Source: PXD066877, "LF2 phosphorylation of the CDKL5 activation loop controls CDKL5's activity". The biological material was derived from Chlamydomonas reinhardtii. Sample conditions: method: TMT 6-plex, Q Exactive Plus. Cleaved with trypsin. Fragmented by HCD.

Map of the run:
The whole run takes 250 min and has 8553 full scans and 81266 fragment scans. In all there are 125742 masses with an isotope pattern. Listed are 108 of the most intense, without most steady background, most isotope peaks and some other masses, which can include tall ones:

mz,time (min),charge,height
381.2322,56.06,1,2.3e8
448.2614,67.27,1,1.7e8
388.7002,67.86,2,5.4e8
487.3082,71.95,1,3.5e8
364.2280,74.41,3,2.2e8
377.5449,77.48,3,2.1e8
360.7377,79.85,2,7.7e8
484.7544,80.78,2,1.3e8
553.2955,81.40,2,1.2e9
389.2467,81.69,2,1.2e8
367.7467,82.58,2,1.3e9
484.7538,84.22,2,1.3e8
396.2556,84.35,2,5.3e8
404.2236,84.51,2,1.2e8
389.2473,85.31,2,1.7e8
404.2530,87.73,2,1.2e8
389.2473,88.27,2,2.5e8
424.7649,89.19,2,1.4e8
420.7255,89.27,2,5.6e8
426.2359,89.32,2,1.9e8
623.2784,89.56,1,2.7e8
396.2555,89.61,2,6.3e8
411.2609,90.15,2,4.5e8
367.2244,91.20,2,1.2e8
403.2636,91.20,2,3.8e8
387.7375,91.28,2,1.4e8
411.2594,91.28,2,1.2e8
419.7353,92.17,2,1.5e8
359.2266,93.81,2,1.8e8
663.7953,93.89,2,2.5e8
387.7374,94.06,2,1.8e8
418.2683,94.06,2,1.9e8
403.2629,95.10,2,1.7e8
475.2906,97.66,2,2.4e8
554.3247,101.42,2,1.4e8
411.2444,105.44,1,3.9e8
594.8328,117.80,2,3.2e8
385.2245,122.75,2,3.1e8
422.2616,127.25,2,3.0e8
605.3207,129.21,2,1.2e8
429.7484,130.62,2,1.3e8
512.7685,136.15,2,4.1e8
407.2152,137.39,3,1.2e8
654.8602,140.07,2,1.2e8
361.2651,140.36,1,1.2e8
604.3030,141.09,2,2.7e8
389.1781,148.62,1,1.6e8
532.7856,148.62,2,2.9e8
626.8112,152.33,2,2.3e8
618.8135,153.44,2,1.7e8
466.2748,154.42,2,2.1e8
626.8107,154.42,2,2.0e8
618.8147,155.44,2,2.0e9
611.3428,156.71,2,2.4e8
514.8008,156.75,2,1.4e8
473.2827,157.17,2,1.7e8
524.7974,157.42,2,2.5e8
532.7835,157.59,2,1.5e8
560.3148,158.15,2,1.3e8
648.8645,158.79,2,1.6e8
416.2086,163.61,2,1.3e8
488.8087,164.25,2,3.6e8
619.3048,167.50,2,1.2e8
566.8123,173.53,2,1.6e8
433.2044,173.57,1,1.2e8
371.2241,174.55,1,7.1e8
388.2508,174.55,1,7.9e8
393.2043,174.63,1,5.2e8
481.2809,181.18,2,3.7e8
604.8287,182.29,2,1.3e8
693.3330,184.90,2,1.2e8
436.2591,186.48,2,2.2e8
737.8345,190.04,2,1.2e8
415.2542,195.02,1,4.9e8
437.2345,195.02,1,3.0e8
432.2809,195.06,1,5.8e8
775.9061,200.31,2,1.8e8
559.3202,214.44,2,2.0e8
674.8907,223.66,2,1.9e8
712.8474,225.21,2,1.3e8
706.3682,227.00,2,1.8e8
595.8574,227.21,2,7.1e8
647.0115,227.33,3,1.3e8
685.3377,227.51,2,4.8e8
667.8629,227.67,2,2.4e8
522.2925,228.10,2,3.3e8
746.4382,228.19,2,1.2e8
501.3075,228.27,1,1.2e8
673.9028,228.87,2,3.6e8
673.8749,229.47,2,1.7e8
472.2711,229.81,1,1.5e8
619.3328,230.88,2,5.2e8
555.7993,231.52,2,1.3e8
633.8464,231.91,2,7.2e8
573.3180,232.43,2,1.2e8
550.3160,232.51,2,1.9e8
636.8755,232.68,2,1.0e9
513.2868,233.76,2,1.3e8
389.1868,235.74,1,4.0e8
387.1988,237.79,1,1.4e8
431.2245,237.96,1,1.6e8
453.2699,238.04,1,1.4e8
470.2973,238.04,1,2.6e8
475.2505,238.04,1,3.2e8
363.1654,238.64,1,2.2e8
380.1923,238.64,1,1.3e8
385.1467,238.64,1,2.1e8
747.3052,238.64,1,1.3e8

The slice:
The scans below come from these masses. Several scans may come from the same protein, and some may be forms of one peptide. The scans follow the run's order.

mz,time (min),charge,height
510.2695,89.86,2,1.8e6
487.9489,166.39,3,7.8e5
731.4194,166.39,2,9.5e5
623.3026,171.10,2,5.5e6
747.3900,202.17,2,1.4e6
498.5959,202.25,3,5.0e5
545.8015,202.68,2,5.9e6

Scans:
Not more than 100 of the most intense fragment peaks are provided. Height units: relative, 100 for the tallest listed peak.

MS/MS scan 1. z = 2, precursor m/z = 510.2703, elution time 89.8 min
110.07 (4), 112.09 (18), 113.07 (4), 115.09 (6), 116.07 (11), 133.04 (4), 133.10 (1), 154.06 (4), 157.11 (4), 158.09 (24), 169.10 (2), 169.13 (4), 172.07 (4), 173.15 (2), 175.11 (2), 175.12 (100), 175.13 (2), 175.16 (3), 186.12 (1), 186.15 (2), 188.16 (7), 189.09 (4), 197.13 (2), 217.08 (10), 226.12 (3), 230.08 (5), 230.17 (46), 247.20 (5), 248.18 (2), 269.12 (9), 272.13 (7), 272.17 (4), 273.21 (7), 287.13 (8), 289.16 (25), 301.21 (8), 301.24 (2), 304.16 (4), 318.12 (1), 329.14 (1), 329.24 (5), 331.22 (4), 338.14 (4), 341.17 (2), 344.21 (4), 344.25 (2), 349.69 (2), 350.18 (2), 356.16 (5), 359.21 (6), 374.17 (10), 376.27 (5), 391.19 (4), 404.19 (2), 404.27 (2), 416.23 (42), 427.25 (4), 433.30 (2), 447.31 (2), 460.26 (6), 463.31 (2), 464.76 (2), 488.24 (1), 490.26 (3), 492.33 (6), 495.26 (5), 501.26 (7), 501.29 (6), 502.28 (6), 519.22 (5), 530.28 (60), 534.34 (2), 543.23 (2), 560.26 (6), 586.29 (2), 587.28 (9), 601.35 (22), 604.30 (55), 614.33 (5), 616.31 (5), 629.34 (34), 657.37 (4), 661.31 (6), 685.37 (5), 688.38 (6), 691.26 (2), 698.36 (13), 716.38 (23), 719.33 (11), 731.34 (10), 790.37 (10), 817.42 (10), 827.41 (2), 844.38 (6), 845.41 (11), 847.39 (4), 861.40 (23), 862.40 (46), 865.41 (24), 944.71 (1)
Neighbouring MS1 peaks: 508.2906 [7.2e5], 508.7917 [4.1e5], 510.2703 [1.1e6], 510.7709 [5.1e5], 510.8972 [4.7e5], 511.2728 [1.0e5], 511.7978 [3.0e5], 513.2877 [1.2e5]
Suggested sequence: (tmt)-ADNVSER
How sure: 0.99
Source protein: AAA+ ATPase domain-containing protein (CHLRE_02g107050v5, A0A2K3E2P7)
Fragment ions: imm(R-NH3) at 112.09 | y1-H2O at 157.11 | y1-NH3 at 158.09 | y1 at 175.12 | internal SE-CO at 189.09 | internal SE at 217.08 | internal DN at 230.08 | tag ion at 230.17 | a1 at 273.21 | y2-NH3 at 287.13 | b1 at 301.21 | y2 at 304.16 | internal DNV at 329.14 | y3-NH3 at 374.17 | y3 at 391.19 | b2 at 416.23 | y4 at 490.26 | precursor-H2O²⁺ at 501.26 | a3 at 502.28 | b3 at 530.28 | y5-H2O at 586.29 | y5-NH3 at 587.28 | a4 at 601.35 | y5 at 604.30 | b4 at 629.34 | a5 at 688.38 | b5-H2O at 698.36 | b5 at 716.38 | y6 at 719.33 | a6 at 817.42 | b6-H2O at 827.41 | b6 at 845.41

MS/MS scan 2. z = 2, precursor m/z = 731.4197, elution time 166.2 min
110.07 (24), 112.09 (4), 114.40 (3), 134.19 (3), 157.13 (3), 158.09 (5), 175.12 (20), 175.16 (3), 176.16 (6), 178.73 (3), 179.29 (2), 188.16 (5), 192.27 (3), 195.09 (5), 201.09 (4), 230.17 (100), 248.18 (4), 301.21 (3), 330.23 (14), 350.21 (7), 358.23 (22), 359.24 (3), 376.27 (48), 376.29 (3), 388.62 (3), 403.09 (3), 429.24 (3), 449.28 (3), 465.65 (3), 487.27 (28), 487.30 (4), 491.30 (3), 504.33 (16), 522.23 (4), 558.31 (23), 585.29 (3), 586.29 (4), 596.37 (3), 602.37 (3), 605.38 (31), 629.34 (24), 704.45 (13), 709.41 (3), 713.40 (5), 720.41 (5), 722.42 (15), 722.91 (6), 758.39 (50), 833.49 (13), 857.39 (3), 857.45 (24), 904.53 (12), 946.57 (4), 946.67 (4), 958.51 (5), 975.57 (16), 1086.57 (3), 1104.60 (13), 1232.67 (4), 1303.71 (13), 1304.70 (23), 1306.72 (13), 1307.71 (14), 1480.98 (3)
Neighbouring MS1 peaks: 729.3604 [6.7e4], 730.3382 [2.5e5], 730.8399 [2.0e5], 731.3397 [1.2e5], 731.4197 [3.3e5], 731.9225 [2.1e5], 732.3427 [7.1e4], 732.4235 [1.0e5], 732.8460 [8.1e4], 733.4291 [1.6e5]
Suggested sequence: (tmt)-QEAAEVTQK(tmt)
How sure: 0.99
Source protein: AAA+ ATPase domain-containing protein (CHLRE_02g107050v5, A0A2K3E2P7)
Fragment ions: internal EA at 201.09 | tag ion at 230.17 | a1 at 330.23 | b1 at 358.23 | y1 at 376.27 | b2 at 487.27 | y2-NH3 at 487.30 | y2 at 504.33 | b3 at 558.31 | y3 at 605.38 | b4 at 629.34 | y4 at 704.45 | precursor-H2O²⁺ at 722.42 | precursor-NH3²⁺ at 722.91 | b5 at 758.39 | y5 at 833.49 | b6 at 857.45 | y6 at 904.53 | b7 at 958.51 | y7 at 975.57 | b8 at 1086.57 | y8 at 1104.60

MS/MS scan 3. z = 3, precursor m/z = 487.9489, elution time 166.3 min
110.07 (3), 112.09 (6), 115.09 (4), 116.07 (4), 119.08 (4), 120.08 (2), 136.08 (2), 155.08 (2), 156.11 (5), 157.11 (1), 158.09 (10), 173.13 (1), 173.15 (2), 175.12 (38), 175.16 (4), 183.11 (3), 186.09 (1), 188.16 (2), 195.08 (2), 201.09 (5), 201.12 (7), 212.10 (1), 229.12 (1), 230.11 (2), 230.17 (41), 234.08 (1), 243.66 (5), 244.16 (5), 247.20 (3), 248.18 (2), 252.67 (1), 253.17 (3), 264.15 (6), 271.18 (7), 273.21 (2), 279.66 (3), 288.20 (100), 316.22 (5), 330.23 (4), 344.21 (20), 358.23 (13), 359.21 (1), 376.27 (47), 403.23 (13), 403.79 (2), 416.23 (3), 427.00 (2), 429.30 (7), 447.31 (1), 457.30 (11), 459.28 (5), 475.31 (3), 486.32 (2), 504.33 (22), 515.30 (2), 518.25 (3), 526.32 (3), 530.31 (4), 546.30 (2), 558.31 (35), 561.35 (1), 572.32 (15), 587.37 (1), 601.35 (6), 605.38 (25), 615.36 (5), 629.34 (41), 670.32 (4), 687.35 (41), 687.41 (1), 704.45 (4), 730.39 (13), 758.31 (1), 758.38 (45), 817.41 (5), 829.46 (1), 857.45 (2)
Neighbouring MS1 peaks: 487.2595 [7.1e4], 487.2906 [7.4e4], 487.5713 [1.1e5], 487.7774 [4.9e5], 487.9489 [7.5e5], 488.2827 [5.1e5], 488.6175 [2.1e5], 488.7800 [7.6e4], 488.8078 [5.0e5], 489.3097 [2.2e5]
Same neutral mass as scan 2, at another charge and at about the same time. Shared peaks include scan 2's b3, b4, b5, b6, y1, y2, y3 and y4.
Suggested sequence: (tmt)-QEAAEVTQK(tmt)
How sure: 0.99
Source protein: AAA+ ATPase domain-containing protein (CHLRE_02g107050v5, A0A2K3E2P7)
Fragment ions: tag ion at 230.17 | y2-NH3²⁺ at 244.16 | y2²⁺ at 252.67 | a1 at 330.23 | y4-NH3²⁺ at 344.21 | b1 at 358.23 | y1 at 376.27 | a2 at 459.28 | y2-H2O at 486.32 | y2 at 504.33 | a3 at 530.31 | b3 at 558.31 | y3-H2O at 587.37 | a4 at 601.35 | y3 at 605.38 | b4 at 629.34 | y4 at 704.45 | a5 at 730.39 | b5 at 758.38 | a6 at 829.46 | b6 at 857.45

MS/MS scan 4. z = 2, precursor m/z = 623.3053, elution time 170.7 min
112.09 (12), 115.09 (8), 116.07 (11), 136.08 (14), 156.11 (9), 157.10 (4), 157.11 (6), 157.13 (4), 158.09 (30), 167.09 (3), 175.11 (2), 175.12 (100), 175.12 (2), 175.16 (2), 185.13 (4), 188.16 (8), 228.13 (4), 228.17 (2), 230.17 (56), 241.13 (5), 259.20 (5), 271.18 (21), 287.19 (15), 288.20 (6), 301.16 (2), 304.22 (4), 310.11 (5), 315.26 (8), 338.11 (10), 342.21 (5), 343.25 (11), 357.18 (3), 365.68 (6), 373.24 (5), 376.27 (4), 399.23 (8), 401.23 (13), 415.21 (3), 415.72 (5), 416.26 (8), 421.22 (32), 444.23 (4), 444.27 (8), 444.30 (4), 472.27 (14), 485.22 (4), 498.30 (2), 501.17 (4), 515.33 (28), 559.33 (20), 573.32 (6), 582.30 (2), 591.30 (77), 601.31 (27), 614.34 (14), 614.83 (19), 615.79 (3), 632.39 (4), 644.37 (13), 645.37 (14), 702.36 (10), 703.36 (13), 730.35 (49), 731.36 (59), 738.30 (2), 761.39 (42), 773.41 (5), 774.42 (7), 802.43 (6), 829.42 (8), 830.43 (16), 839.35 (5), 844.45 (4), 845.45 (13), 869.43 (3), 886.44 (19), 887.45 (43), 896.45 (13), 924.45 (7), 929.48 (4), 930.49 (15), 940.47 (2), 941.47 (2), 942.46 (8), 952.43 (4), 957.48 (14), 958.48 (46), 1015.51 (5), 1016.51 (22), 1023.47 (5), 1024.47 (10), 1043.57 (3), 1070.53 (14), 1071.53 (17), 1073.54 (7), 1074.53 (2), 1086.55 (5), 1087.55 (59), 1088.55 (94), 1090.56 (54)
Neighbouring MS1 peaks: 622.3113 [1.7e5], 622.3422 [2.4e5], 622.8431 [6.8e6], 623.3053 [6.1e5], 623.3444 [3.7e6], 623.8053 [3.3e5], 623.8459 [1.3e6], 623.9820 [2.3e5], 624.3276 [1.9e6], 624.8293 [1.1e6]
Suggested sequence: (tmt)-LTDSDYM(ox)R
How sure: 0.95
Source protein: AAA+ ATPase domain-containing protein (CHLRE_02g107050v5, A0A2K3E2P7)
Fragment ions: imm(R-NH3) at 112.09 | imm(Y) at 136.08 | y1-H2O at 157.11 | y1-NH3 at 158.09 | y1 at 175.12 | tag ion at 230.17 | a1 at 315.26 | b1 at 343.25 | y3-CH4SO at 421.22 | b2 at 444.30 | y3 at 485.22 | b3 at 559.33 | precursor-CH4SO²⁺ at 591.30 | y6-CH4SO at 738.30 | b5 at 761.39 | y7-CH4SO at 839.35 | a6 at 896.45 | b6 at 924.45
Likely also present: (tmt)-GNAEEVGALR (2+, m/z 622.84): y2 at 288.20 | b2 at 401.23 | y4 at 416.26 | b3 at 472.27 | y5 at 515.33 | b4 at 601.31 | y6 at 644.37 | b5 at 730.35 | y7 at 773.41 | b6 at 829.42 | y8 at 844.45 | b7 at 886.44 | b8 at 957.48

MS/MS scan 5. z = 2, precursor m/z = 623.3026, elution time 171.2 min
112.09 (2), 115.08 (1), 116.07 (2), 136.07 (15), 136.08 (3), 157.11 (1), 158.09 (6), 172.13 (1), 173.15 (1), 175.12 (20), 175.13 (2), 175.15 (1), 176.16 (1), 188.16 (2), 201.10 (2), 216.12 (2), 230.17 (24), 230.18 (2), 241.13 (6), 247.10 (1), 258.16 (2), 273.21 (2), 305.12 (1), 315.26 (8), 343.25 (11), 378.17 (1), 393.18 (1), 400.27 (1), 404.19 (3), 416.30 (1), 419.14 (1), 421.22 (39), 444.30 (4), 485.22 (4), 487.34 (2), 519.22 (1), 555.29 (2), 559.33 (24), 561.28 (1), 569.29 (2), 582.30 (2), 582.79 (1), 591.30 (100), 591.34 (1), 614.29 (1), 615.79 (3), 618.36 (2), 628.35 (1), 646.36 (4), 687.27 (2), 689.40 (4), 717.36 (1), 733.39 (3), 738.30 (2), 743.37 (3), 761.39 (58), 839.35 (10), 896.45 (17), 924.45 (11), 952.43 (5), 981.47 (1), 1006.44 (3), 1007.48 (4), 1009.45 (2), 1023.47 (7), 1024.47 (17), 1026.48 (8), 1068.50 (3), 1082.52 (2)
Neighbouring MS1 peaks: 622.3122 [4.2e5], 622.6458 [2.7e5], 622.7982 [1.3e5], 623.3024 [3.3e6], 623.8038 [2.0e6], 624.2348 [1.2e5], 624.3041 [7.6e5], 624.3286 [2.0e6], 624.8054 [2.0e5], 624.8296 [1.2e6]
The same precursor as scan 4. The peaks in common include scan 4's b1, b2, b3, b5, b6, y1 and y3.
Suggested sequence: (tmt)-LTDSDYM(ox)R
How sure: 0.99
Source protein: AAA+ ATPase domain-containing protein (CHLRE_02g107050v5, A0A2K3E2P7)
Fragment ions: imm(R-NH3) at 112.09 | imm(Y) at 136.07 | y1-H2O at 157.11 | y1-NH3 at 158.09 | y1 at 175.12 | tag ion at 230.17 | y2-CH4SO at 258.16 | y2-NH3 at 305.12 | a1 at 315.26 | b1 at 343.25 | a2 at 416.30 | internal TDSD at 419.14 | y3-CH4SO at 421.22 | b2 at 444.30 | y3 at 485.22 | b3 at 559.33 | precursor-CH4SO²⁺ at 591.30 | precursor-H2O²⁺ at 614.29 | a4 at 618.36 | b4-H2O at 628.35 | b4 at 646.36 | y5 at 687.27 | a5 at 733.39 | y6-CH4SO at 738.30 | b5-H2O at 743.37 | b5 at 761.39 | y7-CH4SO at 839.35 | a6 at 896.45 | b6 at 924.45

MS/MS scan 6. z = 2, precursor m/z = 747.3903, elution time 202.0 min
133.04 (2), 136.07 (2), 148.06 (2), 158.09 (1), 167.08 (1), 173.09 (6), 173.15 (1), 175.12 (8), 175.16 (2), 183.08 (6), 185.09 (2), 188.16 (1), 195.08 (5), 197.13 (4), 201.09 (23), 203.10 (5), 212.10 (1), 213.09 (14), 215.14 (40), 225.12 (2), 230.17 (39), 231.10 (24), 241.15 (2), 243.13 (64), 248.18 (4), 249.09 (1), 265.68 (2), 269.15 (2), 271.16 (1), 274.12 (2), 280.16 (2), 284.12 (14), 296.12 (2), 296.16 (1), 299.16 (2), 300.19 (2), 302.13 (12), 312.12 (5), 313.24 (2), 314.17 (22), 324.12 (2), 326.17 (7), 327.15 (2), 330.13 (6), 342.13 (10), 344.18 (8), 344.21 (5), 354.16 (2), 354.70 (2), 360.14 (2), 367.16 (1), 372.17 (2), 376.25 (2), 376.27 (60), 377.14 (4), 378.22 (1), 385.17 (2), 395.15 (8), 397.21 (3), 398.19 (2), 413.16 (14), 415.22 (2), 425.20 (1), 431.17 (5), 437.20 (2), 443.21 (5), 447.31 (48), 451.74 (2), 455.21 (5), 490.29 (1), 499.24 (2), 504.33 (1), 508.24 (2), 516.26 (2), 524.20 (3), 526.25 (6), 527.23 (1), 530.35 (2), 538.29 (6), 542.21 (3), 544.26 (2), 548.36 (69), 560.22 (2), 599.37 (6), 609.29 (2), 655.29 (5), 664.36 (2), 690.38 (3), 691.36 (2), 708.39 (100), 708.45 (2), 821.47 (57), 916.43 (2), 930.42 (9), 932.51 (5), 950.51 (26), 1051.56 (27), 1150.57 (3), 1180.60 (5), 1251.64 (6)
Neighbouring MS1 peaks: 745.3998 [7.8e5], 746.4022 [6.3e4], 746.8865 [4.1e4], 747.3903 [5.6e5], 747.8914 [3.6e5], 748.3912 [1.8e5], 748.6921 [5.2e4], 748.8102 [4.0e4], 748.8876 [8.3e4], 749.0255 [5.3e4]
Suggested sequence: LEAETELC(cam)TAK(tmt)
How sure: 0.99
Source protein: AAA+ ATPase domain-containing protein (CHLRE_02g107050v5, A0A2K3E2P7)
Fragment ions: imm(C(cam)) at 133.04 | internal TA at 173.09 | internal EA-H2O at 183.08 | internal EA at 201.09 | internal ET-CO at 203.10 | internal ET-H2O at 213.09 | a2 at 215.14 | b2-H2O at 225.12 | tag ion at 230.17 | internal ET at 231.10 | b2 at 243.13 | internal LC(cam) at 274.12 | internal AET-H2O at 284.12 | b3-H2O at 296.16 | internal AET at 302.13 | internal EAE-H2O at 312.12 | b3 at 314.17 | internal TEL-H2O at 326.17 | internal EAE at 330.13 | internal ETE-H2O at 342.13 | internal TEL at 344.18 | internal ETE at 360.14 | y1 at 376.27 | a4 at 415.22 | b4-H2O at 425.20 | internal EAET at 431.17 | b4 at 443.21 | y2 at 447.31 | a5 at 516.26 | b5-H2O at 526.25 | y3-H2O at 530.35 | b5 at 544.26 | y3 at 548.36 | b6-H2O at 655.29 | y4-H2O at 690.38 | y4-NH3 at 691.36 | y4 at 708.39 | y5 at 821.47 | y6-H2O at 932.51 | y6 at 950.51 | y7 at 1051.56 | y8 at 1180.60 | y9 at 1251.64

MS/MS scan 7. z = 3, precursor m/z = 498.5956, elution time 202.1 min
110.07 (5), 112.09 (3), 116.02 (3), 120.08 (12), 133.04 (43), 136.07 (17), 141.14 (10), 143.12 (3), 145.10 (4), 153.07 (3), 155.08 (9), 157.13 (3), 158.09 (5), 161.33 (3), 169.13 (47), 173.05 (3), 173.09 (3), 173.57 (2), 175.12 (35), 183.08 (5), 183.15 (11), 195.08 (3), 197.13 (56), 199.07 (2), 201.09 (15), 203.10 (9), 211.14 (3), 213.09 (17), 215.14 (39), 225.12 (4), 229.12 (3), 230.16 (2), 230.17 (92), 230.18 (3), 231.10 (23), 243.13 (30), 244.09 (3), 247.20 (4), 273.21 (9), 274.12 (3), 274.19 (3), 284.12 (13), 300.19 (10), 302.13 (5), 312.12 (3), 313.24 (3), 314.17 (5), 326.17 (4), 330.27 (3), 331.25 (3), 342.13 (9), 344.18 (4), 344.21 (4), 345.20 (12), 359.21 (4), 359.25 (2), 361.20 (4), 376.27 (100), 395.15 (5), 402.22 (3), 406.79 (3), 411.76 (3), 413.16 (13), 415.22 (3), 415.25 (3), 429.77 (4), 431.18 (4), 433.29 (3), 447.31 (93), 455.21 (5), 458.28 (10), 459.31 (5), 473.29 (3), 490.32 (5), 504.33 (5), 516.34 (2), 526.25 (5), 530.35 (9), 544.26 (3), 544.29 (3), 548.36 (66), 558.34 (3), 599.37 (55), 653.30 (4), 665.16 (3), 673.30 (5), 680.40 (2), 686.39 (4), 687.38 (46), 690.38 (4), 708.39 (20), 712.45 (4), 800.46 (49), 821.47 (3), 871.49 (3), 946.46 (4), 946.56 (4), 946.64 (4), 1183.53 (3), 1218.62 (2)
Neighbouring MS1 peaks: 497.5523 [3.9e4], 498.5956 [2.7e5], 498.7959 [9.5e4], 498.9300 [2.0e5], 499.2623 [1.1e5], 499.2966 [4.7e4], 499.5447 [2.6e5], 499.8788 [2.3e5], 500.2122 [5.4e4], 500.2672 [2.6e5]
Same neutral mass as scan 6, in a different charge state and at about the same time. Shared peaks include that scan's b2, b3, b5, y1, y2, y3, y4 and y5.
Suggested sequence: LEAETELC(cam)TAK(tmt)
How sure: 0.99
Source protein: AAA+ ATPase domain-containing protein (CHLRE_02g107050v5, A0A2K3E2P7)
Fragment ions: imm(C(cam)) at 133.04 | a2 at 215.14 | b2-H2O at 225.12 | tag ion at 230.17 | b2 at 243.13 | internal AET-H2O at 284.12 | internal AET at 302.13 | b3 at 314.17 | internal TEL-H2O at 326.17 | internal TEL at 344.18 | y1-NH3 at 359.25 | y1 at 376.27 | internal EAET at 431.18 | y2 at 447.31 | b5-H2O at 526.25 | y3-H2O at 530.35 | b5 at 544.26 | y3 at 548.36 | b6 at 673.30 | y4-H2O at 690.38 | y4 at 708.39 | y5 at 821.47

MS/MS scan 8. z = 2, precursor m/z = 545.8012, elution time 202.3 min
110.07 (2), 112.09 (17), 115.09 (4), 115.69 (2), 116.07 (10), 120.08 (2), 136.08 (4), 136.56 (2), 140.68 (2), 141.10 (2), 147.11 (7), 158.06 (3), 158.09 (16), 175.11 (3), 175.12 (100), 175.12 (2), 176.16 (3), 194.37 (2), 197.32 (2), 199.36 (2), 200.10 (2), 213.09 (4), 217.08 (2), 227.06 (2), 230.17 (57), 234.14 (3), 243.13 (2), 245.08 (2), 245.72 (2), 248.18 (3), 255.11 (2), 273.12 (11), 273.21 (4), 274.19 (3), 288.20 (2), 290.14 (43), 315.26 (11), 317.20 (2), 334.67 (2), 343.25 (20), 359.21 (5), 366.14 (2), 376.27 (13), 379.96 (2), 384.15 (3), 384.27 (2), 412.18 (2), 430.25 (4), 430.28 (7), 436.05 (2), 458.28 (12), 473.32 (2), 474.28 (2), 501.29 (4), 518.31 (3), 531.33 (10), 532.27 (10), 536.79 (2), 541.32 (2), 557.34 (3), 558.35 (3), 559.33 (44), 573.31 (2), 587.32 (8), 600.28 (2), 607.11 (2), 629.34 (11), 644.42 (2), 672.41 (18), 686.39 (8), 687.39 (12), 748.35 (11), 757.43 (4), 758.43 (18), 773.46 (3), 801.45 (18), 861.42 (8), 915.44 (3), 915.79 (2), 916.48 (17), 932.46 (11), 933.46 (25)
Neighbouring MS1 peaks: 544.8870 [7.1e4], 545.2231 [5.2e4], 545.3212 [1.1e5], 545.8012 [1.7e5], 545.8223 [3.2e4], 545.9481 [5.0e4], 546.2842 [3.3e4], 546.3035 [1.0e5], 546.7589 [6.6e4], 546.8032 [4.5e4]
Suggested sequence: (tmt)-LSEIEDR
How sure: 0.90
Source protein: AAA+ ATPase domain-containing protein (CHLRE_02g107050v5, A0A2K3E2P7)
Fragment ions: imm(R-NH3) at 112.09 | y1-NH3 at 158.09 | y1 at 175.12 | internal SE at 217.08 | internal ED-H2O at 227.06 | tag ion at 230.17 | internal EI at 243.13 | internal ED at 245.08 | y2-NH3 at 273.12 | y2 at 290.14 | a1 at 315.26 | b1 at 343.25 | b2 at 430.28 | a3 at 531.33 | y4 at 532.27 | precursor-H2O²⁺ at 536.79 | b3-H2O at 541.32 | b3 at 559.33 | a4 at 644.42 | b4 at 672.41 | y6 at 748.35 | a5 at 773.46 | b5 at 801.45 | b6 at 916.48

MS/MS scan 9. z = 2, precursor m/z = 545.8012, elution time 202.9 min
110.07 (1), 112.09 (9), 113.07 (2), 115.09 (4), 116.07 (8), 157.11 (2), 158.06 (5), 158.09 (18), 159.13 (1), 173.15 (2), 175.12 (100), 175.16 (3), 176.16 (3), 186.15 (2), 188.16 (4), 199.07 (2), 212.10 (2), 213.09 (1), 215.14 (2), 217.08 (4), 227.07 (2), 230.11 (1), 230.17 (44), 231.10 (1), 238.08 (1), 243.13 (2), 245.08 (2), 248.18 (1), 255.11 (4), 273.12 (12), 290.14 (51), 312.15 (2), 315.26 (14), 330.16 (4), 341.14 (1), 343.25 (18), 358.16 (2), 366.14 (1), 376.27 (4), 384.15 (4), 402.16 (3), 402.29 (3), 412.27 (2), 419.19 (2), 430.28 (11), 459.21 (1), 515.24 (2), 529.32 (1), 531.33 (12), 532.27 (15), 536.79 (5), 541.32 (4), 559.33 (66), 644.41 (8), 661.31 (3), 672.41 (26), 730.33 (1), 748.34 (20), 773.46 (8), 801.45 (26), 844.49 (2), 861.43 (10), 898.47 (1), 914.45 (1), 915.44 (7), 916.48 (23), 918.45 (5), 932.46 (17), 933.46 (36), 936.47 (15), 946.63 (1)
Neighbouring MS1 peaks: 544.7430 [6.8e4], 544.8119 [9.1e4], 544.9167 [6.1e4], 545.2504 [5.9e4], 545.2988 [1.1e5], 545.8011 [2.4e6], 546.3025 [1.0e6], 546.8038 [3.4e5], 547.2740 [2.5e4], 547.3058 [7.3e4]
The same precursor as scan 8. Recurring here: scan 8's b3, b4, b5, b6, y1, y2, y4 and y6.
Suggested sequence: (tmt)-LSEIEDR
How sure: 0.99
Source protein: AAA+ ATPase domain-containing protein (CHLRE_02g107050v5, A0A2K3E2P7)
Fragment ions: imm(R-NH3) at 112.09 | y1-H2O at 157.11 | y1-NH3 at 158.09 | y1 at 175.12 | internal SE-H2O at 199.07 | internal EI-CO at 215.14 | internal SE at 217.08 | internal ED-H2O at 227.07 | tag ion at 230.17 | internal EI at 243.13 | internal ED at 245.08 | y2-NH3 at 273.12 | y2 at 290.14 | internal SEI-H2O at 312.15 | a1 at 315.26 | internal SEI at 330.16 | b1 at 343.25 | internal IED at 358.16 | y3-NH3 at 402.16 | a2 at 402.29 | b2-H2O at 412.27 | y3 at 419.19 | b2 at 430.28 | internal SEIE at 459.21 | y4-NH3 at 515.24 | a3 at 531.33 | y4 at 532.27 | precursor-H2O²⁺ at 536.79 | b3-H2O at 541.32 | b3 at 559.33 | a4 at 644.41 | y5 at 661.31 | b4 at 672.41 | y6-H2O at 730.33 | y6 at 748.34 | a5 at 773.46 | b5 at 801.45 | b6-H2O at 898.47 | b6 at 916.48

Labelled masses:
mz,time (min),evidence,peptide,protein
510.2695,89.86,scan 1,(tmt)-ADNVSER,AAA+ ATPase domain-containing protein (A0A2K3E2P7)
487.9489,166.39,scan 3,(tmt)-QEAAEVTQK(tmt),AAA+ ATPase domain-containing protein (A0A2K3E2P7)
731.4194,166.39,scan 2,(tmt)-QEAAEVTQK(tmt),AAA+ ATPase domain-containing protein (A0A2K3E2P7)
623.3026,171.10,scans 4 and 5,(tmt)-LTDSDYM(ox)R,AAA+ ATPase domain-containing protein (A0A2K3E2P7)
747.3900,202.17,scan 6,LEAETELC(cam)TAK(tmt),AAA+ ATPase domain-containing protein (A0A2K3E2P7)
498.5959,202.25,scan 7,LEAETELC(cam)TAK(tmt),AAA+ ATPase domain-containing protein (A0A2K3E2P7)
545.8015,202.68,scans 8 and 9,(tmt)-LSEIEDR,AAA+ ATPase domain-containing protein (A0A2K3E2P7)

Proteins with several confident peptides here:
- Scans 1, 2, 3, 4, 5, 6, 7, 8 and 9: 5 peptides of AAA+ ATPase domain-containing protein (CHLRE_02g107050v5, A0A2K3E2P7). These scans cover residues 2991-3001, 3144-3151, 3273-3279, 3315-3323 and 3377-3383 of its 4185 residues.